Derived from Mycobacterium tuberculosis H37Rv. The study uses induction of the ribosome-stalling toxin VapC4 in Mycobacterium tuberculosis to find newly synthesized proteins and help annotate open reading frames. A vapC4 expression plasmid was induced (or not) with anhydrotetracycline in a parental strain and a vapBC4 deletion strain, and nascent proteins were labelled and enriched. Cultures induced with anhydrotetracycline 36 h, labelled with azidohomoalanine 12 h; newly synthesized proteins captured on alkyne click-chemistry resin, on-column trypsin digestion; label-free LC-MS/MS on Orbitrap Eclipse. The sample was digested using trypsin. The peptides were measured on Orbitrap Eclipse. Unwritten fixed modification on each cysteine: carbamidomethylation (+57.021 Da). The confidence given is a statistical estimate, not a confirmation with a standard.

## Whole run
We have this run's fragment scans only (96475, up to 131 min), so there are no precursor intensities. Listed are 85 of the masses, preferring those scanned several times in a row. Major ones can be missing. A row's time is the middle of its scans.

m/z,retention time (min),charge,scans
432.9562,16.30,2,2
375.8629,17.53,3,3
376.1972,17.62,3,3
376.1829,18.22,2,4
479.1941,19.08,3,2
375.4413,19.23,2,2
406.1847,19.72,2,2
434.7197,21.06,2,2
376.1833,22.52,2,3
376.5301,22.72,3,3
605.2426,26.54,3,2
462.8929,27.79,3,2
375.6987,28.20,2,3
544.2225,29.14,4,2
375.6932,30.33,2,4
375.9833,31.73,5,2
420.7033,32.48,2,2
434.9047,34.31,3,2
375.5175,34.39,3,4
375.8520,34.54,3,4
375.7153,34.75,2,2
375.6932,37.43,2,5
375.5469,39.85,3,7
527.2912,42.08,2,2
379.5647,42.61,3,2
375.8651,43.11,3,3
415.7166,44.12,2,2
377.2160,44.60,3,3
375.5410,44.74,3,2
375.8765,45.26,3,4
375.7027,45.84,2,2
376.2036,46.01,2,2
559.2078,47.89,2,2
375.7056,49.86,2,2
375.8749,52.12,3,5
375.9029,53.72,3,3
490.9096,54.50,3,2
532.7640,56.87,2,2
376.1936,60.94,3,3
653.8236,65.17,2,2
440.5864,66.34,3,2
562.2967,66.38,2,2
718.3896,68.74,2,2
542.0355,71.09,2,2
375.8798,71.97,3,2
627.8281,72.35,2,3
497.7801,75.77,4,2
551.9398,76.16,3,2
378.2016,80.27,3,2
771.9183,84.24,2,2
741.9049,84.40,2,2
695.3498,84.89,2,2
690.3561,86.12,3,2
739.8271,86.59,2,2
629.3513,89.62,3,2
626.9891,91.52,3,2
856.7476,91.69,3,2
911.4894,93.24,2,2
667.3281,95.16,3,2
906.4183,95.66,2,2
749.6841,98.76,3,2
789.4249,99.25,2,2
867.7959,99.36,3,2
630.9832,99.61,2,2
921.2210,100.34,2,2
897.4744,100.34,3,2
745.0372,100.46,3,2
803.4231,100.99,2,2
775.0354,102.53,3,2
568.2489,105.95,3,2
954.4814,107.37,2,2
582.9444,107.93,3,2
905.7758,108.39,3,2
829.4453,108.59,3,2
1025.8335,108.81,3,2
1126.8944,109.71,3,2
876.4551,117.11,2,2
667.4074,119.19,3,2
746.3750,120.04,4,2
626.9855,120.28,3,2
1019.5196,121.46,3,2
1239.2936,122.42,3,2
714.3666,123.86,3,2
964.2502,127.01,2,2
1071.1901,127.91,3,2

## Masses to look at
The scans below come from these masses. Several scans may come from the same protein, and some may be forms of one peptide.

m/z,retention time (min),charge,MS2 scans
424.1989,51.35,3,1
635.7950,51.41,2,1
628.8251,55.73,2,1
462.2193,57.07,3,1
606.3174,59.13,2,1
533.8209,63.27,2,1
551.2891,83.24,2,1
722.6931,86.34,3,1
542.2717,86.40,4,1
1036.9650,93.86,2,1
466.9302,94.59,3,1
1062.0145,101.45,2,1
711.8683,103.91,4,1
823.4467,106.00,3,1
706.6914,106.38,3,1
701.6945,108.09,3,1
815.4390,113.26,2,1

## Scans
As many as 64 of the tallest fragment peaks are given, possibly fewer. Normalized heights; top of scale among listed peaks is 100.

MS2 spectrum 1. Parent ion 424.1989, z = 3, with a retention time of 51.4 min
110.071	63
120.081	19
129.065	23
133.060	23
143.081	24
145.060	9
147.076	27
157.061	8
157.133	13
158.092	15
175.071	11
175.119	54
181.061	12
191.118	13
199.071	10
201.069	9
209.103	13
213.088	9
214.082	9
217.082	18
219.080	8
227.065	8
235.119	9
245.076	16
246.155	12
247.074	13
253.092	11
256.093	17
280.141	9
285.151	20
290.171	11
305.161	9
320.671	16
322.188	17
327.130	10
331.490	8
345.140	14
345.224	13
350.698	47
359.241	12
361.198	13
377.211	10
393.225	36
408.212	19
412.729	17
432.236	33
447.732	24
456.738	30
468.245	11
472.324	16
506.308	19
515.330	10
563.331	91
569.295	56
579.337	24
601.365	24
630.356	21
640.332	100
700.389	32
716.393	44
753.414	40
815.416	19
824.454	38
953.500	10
Peak annotations: 175.12: y1 +R | 322.19: y2 +F | 393.23: y3 +A | 506.31: y4 +L | 563.33: y5 +G | 700.39: y6 +H | 350.70: y6^2 | 815.42: y7 +D | 408.21: y7^2 | 456.74: y8^2 +P | 158.09: y1-NH3 | 305.16: y2-NH3 | 447.73: y8-H2O^2 | 227.07: b2-NH3 | 110.07: immonium H | 120.08: immonium F
Plausible peptides:
  DQDPDHGLAFR (confidence 0.99)
From: Uncharacterized protein Rv2568c (Rv2568c, P9WL95)
Looks chimeric with: MDEILAR [z=2] - 246.16: y2 | 247.07: b2 | 359.24: y3 | 472.32: y4 | 601.37: y5 | 716.39: y6

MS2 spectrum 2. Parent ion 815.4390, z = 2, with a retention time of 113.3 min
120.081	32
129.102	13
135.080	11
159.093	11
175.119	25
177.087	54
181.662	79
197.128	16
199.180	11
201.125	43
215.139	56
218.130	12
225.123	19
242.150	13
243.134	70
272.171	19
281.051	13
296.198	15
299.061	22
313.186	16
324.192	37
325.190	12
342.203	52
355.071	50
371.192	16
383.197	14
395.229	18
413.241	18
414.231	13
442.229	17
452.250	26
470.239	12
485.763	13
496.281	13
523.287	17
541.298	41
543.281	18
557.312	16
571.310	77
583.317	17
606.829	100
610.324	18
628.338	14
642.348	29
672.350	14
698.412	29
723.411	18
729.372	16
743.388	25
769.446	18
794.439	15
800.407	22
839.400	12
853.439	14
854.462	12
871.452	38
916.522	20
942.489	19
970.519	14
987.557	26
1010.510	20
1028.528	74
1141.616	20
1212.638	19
Peak annotations: 177.09: y2 +TG | 243.13: b2 +EL | 342.20: b3 +V | 413.24: b4 +A | 541.30: b6 +GA | 628.34: b7 +S | 1028.53: b11 | 1141.62: b12 +I | 1212.64: b13 +A | 800.41: y9-H2O | 871.45: y10-H2O | 225.12: b2-H2O | 324.19: b3-H2O | 395.23: b4-H2O | 452.25: b5-H2O | 523.29: b6-H2O | 610.32: b7-H2O | 723.41: b8-H2O | 794.44: b9-H2O | 1010.51: b11-H2O | 215.14: a2 | 201.13: internal-SL | 242.15: internal-AAV | 313.19: internal-AAAV | 371.19: internal-DIAA
Plausible peptides:
  ELVAGASLATDIAAAVTG (confidence 0.99)
From: Proline--tRNA ligase (proS, P9WFT9)

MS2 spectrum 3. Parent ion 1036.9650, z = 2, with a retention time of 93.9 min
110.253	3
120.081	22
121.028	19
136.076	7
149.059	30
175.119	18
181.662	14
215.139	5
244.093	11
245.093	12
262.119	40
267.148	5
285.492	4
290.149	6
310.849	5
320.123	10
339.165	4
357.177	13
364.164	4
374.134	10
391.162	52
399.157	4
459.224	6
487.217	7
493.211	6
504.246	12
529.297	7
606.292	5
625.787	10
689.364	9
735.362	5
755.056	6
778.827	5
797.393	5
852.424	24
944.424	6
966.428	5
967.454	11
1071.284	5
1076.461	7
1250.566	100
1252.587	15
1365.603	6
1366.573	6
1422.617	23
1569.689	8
Peak annotations: 175.12: y1 +R | 290.15: y2 +D | 689.36: y6 | 852.42: y7 +Y | 967.45: y8 +D | 1250.57: y11 +PDA | 625.79: y11^2 | 1365.60: y12 +D | 1422.62: y13 +G | 1569.69: y14 +F | 262.12: b2 +FN | 391.16: b3 +E | 504.25: b4 +L | 245.09: b2-NH3 | 374.13: b3-NH3 | 487.22: b4-NH3 | 1366.57: b12-H2O | 244.09: internal-NE | 320.12: internal-FGD | 339.17: internal-NEL-H2O | 357.18: internal-NEL | 120.08: immonium F | 136.08: immonium Y
Plausible peptides:
  FNELFGDPDADYSQALDR (confidence 0.99)
From: Uncharacterized protein Rv2568c (Rv2568c, P9WL95)

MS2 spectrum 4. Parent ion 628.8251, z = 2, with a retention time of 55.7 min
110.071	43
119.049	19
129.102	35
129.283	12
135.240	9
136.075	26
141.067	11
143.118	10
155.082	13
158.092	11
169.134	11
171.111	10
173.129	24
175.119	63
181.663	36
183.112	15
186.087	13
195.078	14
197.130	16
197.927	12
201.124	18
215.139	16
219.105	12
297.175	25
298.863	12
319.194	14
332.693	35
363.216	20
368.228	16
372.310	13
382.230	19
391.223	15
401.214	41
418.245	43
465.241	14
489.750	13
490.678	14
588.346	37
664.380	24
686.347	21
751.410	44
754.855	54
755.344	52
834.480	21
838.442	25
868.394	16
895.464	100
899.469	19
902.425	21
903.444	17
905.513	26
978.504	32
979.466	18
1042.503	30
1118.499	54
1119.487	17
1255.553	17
Peak annotations: 175.12: y1 +R | 418.25: y4 +GVS | 588.35: y6 +GI | 751.41: y7 +Y | 838.44: y8 +S | 895.46: y9 +G | 1042.50: y10 +M[Oxidation] | 215.14: b2 +LT | 158.09: y1-NH3 | 401.21: y4-NH3 | 978.50: y10-CH4SO | 197.13: b2-H2O | 136.08: immonium Y
Plausible peptides:
  LTM[Oxidation]GSYGIGVSR (confidence 0.90)
From: Proline--tRNA ligase (proS, P9WFT9)

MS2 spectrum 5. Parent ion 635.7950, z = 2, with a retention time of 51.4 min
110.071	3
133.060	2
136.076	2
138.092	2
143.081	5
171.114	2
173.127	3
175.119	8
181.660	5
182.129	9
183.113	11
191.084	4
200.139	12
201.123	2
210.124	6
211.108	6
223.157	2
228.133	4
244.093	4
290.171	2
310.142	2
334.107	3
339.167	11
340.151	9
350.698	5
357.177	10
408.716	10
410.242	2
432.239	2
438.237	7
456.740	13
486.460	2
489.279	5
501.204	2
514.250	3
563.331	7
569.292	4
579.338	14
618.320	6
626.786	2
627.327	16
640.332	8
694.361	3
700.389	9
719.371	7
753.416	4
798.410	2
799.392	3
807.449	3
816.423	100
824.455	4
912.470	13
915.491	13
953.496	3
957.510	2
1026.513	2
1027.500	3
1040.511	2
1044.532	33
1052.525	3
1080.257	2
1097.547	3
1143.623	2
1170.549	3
Same neutral mass as scan 1, at another charge and at about the same time. The peaks in common include scan 1's y1, y5, y6, y6^2 and y8^2.
Peak annotations: 175.12: y1 +R | 563.33: y5 | 700.39: y6 +H | 350.70: y6^2 | 912.47: y8 +PD | 456.74: y8^2 | 1027.50: y9 +D | 514.25: y9^2 | 244.09: b2 +DQ | 489.28: y4-NH3 | 626.79: parent-H2O^2 | 110.07: immonium H
Plausible peptides:
  DQDPDHGLAFR (confidence 0.99)
From: Uncharacterized protein Rv2568c (Rv2568c, P9WL95)
Looks chimeric with: QVEVPTEVSQR [z=2] - 228.13: b2 | 357.18: b3 | 618.32: y5 | 719.37: y6 | 816.42: y7 | 915.49: y8 | 1044.53: y9 | 1097.55: b10

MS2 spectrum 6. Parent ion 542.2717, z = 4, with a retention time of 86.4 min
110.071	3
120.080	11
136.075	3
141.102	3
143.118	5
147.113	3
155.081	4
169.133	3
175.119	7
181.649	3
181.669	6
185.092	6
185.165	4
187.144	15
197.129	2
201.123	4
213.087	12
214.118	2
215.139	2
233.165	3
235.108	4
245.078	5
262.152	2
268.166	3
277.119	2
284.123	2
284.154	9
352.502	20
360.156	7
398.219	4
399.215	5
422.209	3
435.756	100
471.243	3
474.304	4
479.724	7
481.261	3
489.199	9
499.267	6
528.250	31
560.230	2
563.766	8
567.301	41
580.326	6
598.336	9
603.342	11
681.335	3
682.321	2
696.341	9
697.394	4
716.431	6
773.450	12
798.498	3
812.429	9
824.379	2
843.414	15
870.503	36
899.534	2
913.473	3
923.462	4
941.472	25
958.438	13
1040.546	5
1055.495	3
Peak annotations: 175.12: y1 +R | 262.15: y2 +S | 399.22: y3 +H | 567.30: y5 +PA | 284.15: y5^2 | 696.34: y6 +E | 843.41: y7 +F | 422.21: y7^2 | 958.44: y8 +D | 479.72: y8^2 | 1055.50: y9 +P | 528.25: y9^2 | 352.50: y9^3 | 563.77: y10^2 +A | 398.22: b3 +FIH | 499.27: b4 +T | 598.34: b5 +V | 812.43: b7 +VD | 941.47: b8 +E | 471.24: b8^2 | 1040.55: b9 +V | 481.26: b4-H2O | 580.33: b5-H2O | 923.46: b8-H2O | 233.17: a2 | 913.47: a8 | 185.09: internal-PD-CO | 201.12: internal-TV | 213.09: internal-PD | 245.08: internal-DE | 268.17: internal-VAP | 277.12: internal-FE | 284.12: internal-APD | 360.16: internal-PDF | 489.20: internal-PDFE | 110.07: immonium H | 120.08: immonium F
Plausible peptides:
  FIHTVVDEVAPDFEPAHSR (confidence 0.99)
From: Uncharacterized protein Rv2568c (Rv2568c, P9WL95)
Looks chimeric with: TLPGIEVLSR [z=2] - 215.14: b2 | 474.30: y4 | 716.43: y6 | 773.45: y7 | 870.50: y8

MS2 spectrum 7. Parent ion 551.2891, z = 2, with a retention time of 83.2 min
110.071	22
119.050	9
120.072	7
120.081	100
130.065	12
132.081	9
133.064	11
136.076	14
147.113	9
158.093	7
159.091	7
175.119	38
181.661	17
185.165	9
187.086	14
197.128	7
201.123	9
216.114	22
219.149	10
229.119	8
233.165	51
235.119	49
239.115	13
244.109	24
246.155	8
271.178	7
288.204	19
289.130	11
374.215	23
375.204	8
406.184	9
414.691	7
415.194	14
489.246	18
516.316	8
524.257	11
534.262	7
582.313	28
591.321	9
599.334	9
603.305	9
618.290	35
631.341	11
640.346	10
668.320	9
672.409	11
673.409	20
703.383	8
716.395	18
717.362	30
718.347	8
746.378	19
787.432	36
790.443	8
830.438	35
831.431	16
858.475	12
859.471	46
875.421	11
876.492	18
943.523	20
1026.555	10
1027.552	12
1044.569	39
Peak annotations: 175.12: y1 +R | 288.20: y2 +L | 516.32: y4 +VE | 672.41: y6 +GV | 787.43: y7 +D | 858.48: y8 +A | 244.11: b2 +GW | 158.09: y1-NH3 | 271.18: y2-NH3 | 1026.56: y9-H2O | 216.11: a2 | 159.09: immonium W | 1027.55: y9-H2O M+1
Plausible peptides:
  GWADGVVELR (confidence 0.99)
From: Proline--tRNA ligase (proS, P9WFT9)
Looks chimeric with: FIDPHTILVEDQAR [z=3] - 246.16: y2 | 374.22: y3 | 489.25: y4 | 618.29: y5 | 830.44: y7 | 943.52: y8 | 1044.57: y9

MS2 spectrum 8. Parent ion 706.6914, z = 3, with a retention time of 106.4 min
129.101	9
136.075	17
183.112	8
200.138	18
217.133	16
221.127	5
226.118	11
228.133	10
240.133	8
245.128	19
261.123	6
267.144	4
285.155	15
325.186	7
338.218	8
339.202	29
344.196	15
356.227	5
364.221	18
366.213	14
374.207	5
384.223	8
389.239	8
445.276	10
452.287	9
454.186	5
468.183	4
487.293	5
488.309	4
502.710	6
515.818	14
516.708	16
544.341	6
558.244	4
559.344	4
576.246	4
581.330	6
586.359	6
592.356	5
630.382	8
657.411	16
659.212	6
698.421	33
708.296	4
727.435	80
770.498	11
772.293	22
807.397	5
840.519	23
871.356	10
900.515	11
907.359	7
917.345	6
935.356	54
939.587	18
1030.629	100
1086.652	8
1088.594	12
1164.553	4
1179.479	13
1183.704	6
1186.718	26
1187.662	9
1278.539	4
Peak annotations: 389.24: y3 +LEK | 488.31: y4 +V | 559.34: y5 +A | 630.38: y6 +A | 727.44: y7 +P | 364.22: y7^2 | 840.52: y8 +L | 939.59: y9 +V | 1086.65: y10 +F | 1183.70: y11 +P | 592.36: y11^2 | 659.21: b6 | 772.29: b7 +L | 935.36: b8 +Y | 468.18: b8^2 | 516.71: b9^2 +P | 1179.48: b10 +F | 1278.54: b11 +V | 129.10: y1-H2O | 708.30: b7-CH4SO | 871.36: b8-CH4SO | 917.35: b8-H2O | 907.36: a8 | 240.13: internal-PAA | 339.20: internal-PAAV | 344.20: internal-PFV | 374.21: internal-LYP | 452.29: internal-PAAVL | 581.33: internal-PAAVLE | 136.08: immonium Y
Plausible peptides:
  SM[Oxidation]GHDDLYPFVLPAAVLEK (confidence 0.99)
From: Uncharacterized protein Rv2568c (Rv2568c, P9WL95)
Looks chimeric with: QVGVPYILVALNK [z=2] - 228.13: b2 | 285.16: b3 | 384.22: b4 | 445.28: y4 | 544.34: y5 | 1030.63: y9 | 1186.72: y11

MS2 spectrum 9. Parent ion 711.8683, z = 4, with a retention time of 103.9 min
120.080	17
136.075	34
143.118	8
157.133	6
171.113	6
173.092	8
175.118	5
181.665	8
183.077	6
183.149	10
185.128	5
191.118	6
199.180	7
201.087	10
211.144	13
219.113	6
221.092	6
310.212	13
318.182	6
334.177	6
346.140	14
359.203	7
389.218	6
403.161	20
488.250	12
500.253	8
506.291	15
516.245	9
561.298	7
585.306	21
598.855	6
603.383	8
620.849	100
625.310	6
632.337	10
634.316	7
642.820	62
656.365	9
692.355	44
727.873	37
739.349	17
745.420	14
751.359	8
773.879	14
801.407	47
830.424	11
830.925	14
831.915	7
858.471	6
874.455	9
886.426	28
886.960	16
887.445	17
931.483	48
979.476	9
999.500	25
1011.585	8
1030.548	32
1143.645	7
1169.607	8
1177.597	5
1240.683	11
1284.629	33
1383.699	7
Peak annotations: 603.38: y5 | 773.88: y13^2 | 830.42: y14^2 +L | 886.96: y15^2 +L | 171.11: b2 +LG | 143.12: a2 | 120.08: immonium F | 136.08: immonium Y | 830.93: y14^2 M+1
Plausible peptides:
  LGAALEPADYALLDDDDFAKHPFLVK (confidence 0.60)
From: Proline--tRNA ligase (proS, P9WFT9), if the peptide is right

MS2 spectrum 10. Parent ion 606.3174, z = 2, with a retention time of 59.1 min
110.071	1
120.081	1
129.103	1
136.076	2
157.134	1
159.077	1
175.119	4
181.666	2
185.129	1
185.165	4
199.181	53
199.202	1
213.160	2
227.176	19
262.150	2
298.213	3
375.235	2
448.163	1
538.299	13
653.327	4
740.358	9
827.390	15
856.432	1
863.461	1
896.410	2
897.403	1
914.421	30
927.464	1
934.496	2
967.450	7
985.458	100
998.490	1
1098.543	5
Peak annotations: 175.12: y1 +R | 262.15: y2 +S | 375.24: y3 +L | 538.30: y4 +Y | 653.33: y5 +D | 740.36: y6 +S | 827.39: y7 +S | 914.42: y8 +S | 985.46: y9 +A | 1098.54: y10 +I | 227.18: b2 +LI | 298.21: b3 +A | 896.41: y8-H2O | 897.40: y8-NH3 | 967.45: y9-H2O | 199.18: a2 | 157.13: internal-IA-CO | 159.08: internal-AS | 185.13: internal-IA | 136.08: immonium Y
Plausible peptides:
  LIASSSDYLSR (confidence 0.99)
From: Uncharacterized protein Rv2568c (Rv2568c, P9WL95)

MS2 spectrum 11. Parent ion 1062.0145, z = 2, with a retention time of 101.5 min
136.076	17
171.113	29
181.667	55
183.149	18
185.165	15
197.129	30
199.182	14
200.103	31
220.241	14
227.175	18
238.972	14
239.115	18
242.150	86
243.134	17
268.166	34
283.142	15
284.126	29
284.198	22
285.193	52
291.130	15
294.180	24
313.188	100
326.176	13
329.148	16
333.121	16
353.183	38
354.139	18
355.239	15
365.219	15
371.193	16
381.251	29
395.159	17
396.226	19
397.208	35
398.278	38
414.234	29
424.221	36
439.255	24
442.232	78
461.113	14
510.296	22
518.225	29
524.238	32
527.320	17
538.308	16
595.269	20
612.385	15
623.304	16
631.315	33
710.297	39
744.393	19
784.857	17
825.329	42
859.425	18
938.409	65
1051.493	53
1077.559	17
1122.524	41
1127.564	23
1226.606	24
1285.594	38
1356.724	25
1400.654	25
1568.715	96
Peak annotations: 365.22: y3 +FAK | 595.27: y5 +DD | 710.30: y6 +D | 825.33: y7 +D | 938.41: y8 +L | 1051.49: y9 +L | 1122.52: y10 +A | 1285.59: y11 +Y | 1568.72: y14 +PAD | 784.86: y14^2 | 171.11: b2 +LG | 242.15: b3 +A | 313.19: b4 +A | 285.19: a4 | 200.10: internal-GAA | 284.13: internal-PAD | 461.11: internal-DDDD | 518.23: internal-PADYA | 136.08: immonium Y
Plausible peptides:
  LGAALEPADYALLDDDDFAK (confidence 0.80)
  LGAAELPADYALLDDDDFAK (confidence 0.15)
These differ by one swap of neighbours.
From: Proline--tRNA ligase (proS, P9WFT9), if the peptide is right

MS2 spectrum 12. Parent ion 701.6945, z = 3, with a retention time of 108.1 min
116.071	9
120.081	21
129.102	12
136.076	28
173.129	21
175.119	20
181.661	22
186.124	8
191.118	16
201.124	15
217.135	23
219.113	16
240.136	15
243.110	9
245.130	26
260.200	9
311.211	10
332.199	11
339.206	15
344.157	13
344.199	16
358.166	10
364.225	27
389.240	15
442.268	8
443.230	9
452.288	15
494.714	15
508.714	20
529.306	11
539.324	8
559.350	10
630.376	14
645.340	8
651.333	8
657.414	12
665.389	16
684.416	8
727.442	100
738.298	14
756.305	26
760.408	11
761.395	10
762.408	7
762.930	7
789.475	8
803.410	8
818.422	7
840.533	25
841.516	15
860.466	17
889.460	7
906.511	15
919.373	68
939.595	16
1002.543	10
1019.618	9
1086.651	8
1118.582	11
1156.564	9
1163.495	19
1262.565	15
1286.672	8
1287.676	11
Peak annotations: 389.24: y3 +LEK | 559.35: y5 +AV | 727.44: y7 +PA | 364.23: y7^2 | 840.53: y8 +L | 939.60: y9 +V | 756.31: b7 | 919.37: b8 +Y | 508.71: b9^2 +P | 1163.50: b10 +F | 1262.57: b11 +V | 129.10: y1-H2O | 665.39: y12-NH3^2 | 738.30: b7-H2O | 217.14: internal-PF-CO | 240.14: internal-PAA | 245.13: internal-PF | 339.21: internal-PAAV | 344.20: internal-PFV | 452.29: internal-PAAVL | 120.08: immonium F | 136.08: immonium Y
Plausible peptides:
  SMGHDDLYPFVLPAAVLEK via the M+1 peak (confidence 0.99)
From: Uncharacterized protein Rv2568c (Rv2568c, P9WL95)

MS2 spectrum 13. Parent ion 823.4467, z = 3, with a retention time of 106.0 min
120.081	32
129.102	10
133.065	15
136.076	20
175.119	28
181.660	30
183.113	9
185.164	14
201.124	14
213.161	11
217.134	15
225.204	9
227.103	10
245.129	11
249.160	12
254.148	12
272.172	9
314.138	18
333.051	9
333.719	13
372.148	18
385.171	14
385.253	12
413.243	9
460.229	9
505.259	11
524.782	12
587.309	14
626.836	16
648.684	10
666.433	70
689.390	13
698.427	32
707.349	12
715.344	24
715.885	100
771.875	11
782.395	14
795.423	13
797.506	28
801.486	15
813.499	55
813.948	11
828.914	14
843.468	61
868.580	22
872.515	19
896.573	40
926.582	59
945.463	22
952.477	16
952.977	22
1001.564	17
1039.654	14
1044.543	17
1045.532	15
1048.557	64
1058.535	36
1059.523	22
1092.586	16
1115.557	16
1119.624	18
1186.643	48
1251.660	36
Peak annotations: 175.12: y1 +R | 272.17: y2 +P | 385.25: y3 +L | 666.43: y6 +PAL | 333.72: y6^2 | 813.50: y7 +F | 926.58: y8 +L | 1039.65: y9 +I | 213.16: b2 +VI | 945.46: b8 | 1058.54: b9 +I | 1115.56: b10 +G | 715.34: b13^2 +GQE | 771.88: b14^2 +I | 185.16: a2 | 120.08: immonium F
Plausible peptides:
  VIRDEM[Oxidation]NAIGGQEILFPALLPR (confidence 0.99)
From: Proline--tRNA ligase (proS, P9WFT9)

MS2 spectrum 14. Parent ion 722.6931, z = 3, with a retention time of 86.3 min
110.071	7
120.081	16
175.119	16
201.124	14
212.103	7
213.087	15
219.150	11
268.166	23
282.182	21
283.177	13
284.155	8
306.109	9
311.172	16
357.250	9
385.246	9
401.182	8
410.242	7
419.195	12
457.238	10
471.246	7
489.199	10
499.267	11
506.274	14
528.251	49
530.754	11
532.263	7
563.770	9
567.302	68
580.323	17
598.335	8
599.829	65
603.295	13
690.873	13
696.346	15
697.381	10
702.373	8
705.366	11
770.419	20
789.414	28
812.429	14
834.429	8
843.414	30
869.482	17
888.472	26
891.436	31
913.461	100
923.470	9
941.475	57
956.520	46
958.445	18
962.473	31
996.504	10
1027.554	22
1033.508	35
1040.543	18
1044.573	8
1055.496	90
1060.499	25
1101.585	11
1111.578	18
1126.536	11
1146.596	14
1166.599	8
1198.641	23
The same neutral mass as scan 6, in a different charge state and at about the same time. Recurring here: that scan's y5, y5^2, y6, y7, y8, y9, y9^2 and y10^2.
Peak annotations: 175.12: y1 +R | 567.30: y5 | 284.16: y5^2 | 696.35: y6 +E | 843.41: y7 +F | 958.45: y8 +D | 1055.50: y9 +P | 528.25: y9^2 | 1126.54: y10 +A | 563.77: y10^2 | 499.27: b4 | 598.34: b5 +V | 812.43: b7 +VD | 941.48: b8 +E | 471.25: b8^2 | 1040.54: b9 +V | 1111.58: b10 +A | 580.32: b5-H2O | 923.47: b8-H2O | 268.17: internal-VAP | 489.20: internal-PDFE | 110.07: immonium H | 120.08: immonium F
Plausible peptides:
  FIHTVVDEVAPDFEPAHSR (confidence 0.99)
From: Uncharacterized protein Rv2568c (Rv2568c, P9WL95)
Looks chimeric with: VTVIAAGFDVSGPGR [z=2] - 201.12: b2 | 891.44: y9 | 962.47: y10 | 1033.51: y11 | 1146.60: y12

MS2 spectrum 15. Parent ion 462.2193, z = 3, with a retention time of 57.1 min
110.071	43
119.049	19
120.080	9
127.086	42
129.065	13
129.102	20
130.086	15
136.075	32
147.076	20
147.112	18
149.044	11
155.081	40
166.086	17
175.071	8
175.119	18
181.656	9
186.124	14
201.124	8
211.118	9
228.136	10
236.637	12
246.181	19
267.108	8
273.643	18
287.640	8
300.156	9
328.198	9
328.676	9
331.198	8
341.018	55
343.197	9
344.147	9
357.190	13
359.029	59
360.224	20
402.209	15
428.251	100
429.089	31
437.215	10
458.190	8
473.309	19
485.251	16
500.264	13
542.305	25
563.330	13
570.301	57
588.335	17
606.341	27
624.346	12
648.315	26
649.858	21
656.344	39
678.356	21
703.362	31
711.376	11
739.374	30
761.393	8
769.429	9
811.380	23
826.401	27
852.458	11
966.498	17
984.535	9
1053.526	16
Peak annotations: 175.12: y1 +R | 485.25: y3 +FY | 648.32: y4 +Y | 811.38: y5 +Y | 267.11: b2 +HE | 437.22: b4 +IG | 287.64: b5^2 +H | 110.07: immonium H | 120.08: immonium F | 136.08: immonium Y
Plausible peptides:
  HEIGHYYFYR (confidence 0.90)
From: Uncharacterized protein Rv2568c (Rv2568c, P9WL95)
Looks chimeric with: SSARPALDDINVK [z=3] - 147.11: y1 | 175.07: b2 | 246.18: y2 | 360.22: y3 | 402.21: b4 | 473.31: y4 | 570.30: b6 | 588.34: y5 | 703.36: y6 | 984.54: y9

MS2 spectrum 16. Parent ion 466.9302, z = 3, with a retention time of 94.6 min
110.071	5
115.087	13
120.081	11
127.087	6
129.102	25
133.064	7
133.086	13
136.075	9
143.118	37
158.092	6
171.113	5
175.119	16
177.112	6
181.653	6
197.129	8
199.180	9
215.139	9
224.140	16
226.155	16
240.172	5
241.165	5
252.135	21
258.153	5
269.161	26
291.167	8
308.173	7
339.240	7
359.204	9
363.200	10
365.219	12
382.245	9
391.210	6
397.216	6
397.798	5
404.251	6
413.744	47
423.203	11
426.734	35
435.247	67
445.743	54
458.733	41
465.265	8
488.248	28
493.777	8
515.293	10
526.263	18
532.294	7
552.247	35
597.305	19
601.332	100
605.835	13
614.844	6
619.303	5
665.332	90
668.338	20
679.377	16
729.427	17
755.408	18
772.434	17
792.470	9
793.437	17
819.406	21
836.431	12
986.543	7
Peak annotations: 291.17: y3 +GSK | 404.25: y4 +L | 679.38: y6 +FQ | 792.47: y7 +I | 465.27: y8^2 +H | 986.54: y9 +G | 493.78: y9^2 | 614.84: y11^2 +EI | 171.11: b2 +GI | 129.10: y1-H2O | 605.84: y11-H2O^2 | 143.12: a2 | 110.07: immonium H | 120.08: immonium F
Plausible peptides:
  GIEIGHIFQLGSK (confidence 0.90)
From: Proline--tRNA ligase (proS, P9WFT9)

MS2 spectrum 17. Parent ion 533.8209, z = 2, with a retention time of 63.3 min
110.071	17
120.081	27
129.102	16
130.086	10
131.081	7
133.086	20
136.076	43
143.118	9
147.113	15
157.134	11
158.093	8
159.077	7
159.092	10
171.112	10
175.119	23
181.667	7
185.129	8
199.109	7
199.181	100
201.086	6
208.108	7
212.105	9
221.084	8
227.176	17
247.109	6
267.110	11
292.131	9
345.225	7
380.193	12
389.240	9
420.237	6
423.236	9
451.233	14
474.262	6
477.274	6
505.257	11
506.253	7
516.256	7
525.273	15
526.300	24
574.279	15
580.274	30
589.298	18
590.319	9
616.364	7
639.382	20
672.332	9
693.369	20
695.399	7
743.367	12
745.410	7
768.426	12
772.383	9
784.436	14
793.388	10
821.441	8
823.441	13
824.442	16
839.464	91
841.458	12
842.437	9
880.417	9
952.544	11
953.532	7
Peak annotations: 147.11: y1 +K | 389.24: y3 +EL | 526.30: y4 +H | 639.38: y5 +L | 768.43: y6 +E | 839.46: y7 +A | 420.24: y7^2 | 952.54: y8 +I | 227.18: b2 +LI | 129.10: y1-H2O | 130.09: y1-NH3 | 199.18: a2 | 380.19: internal-ELH | 451.23: internal-AELH | 110.07: immonium H
Plausible peptides:
  LIAELHELK via the M+1 peak (confidence 0.99)
From: Uncharacterized protein Rv2568c (Rv2568c, P9WL95)

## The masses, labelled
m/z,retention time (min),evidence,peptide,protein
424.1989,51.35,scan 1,DQDPDHGLAFR,Rv2568c
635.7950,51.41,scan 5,DQDPDHGLAFR,Rv2568c
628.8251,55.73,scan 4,LTM[Oxidation]GSYGIGVSR,proS
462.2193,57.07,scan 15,HEIGHYYFYR,Rv2568c
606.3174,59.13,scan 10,LIASSSDYLSR,Rv2568c
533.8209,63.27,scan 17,LIAELHELK via the M+1 peak,Rv2568c
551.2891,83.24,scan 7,GWADGVVELR,proS
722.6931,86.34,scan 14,FIHTVVDEVAPDFEPAHSR,Rv2568c
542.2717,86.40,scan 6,FIHTVVDEVAPDFEPAHSR,Rv2568c
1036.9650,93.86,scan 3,FNELFGDPDADYSQALDR,Rv2568c
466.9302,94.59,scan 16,GIEIGHIFQLGSK,proS
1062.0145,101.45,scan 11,LGAALEPADYALLDDDDFAK (uncertain),"proS, if the peptide is right"
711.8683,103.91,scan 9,LGAALEPADYALLDDDDFAKHPFLVK (uncertain),"proS, if the peptide is right"
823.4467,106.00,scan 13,VIRDEM[Oxidation]NAIGGQEILFPALLPR,proS
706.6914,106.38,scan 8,SM[Oxidation]GHDDLYPFVLPAAVLEK,Rv2568c
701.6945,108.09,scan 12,SMGHDDLYPFVLPAAVLEK via the M+1 peak,Rv2568c
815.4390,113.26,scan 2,ELVAGASLATDIAAAVTG,proS

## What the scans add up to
- Scans 1, 3, 5, 6, 8, 10, 12, 14, 15 and 17: 7 peptides of Uncharacterized protein Rv2568c (Rv2568c, P9WL95). These scans cover residues 100-108, 115-125, 175-213, 299-317 and 320-338 of its 341 residues.
- Scans 2, 4, 7, 13 and 16: 5 peptides of Proline--tRNA ligase (proS, P9WFT9). These scans cover residues 58-79, 420-432, 451-462, 547-556 and 565-582 of its 582 residues. Scans 9 and 11 may belong here too.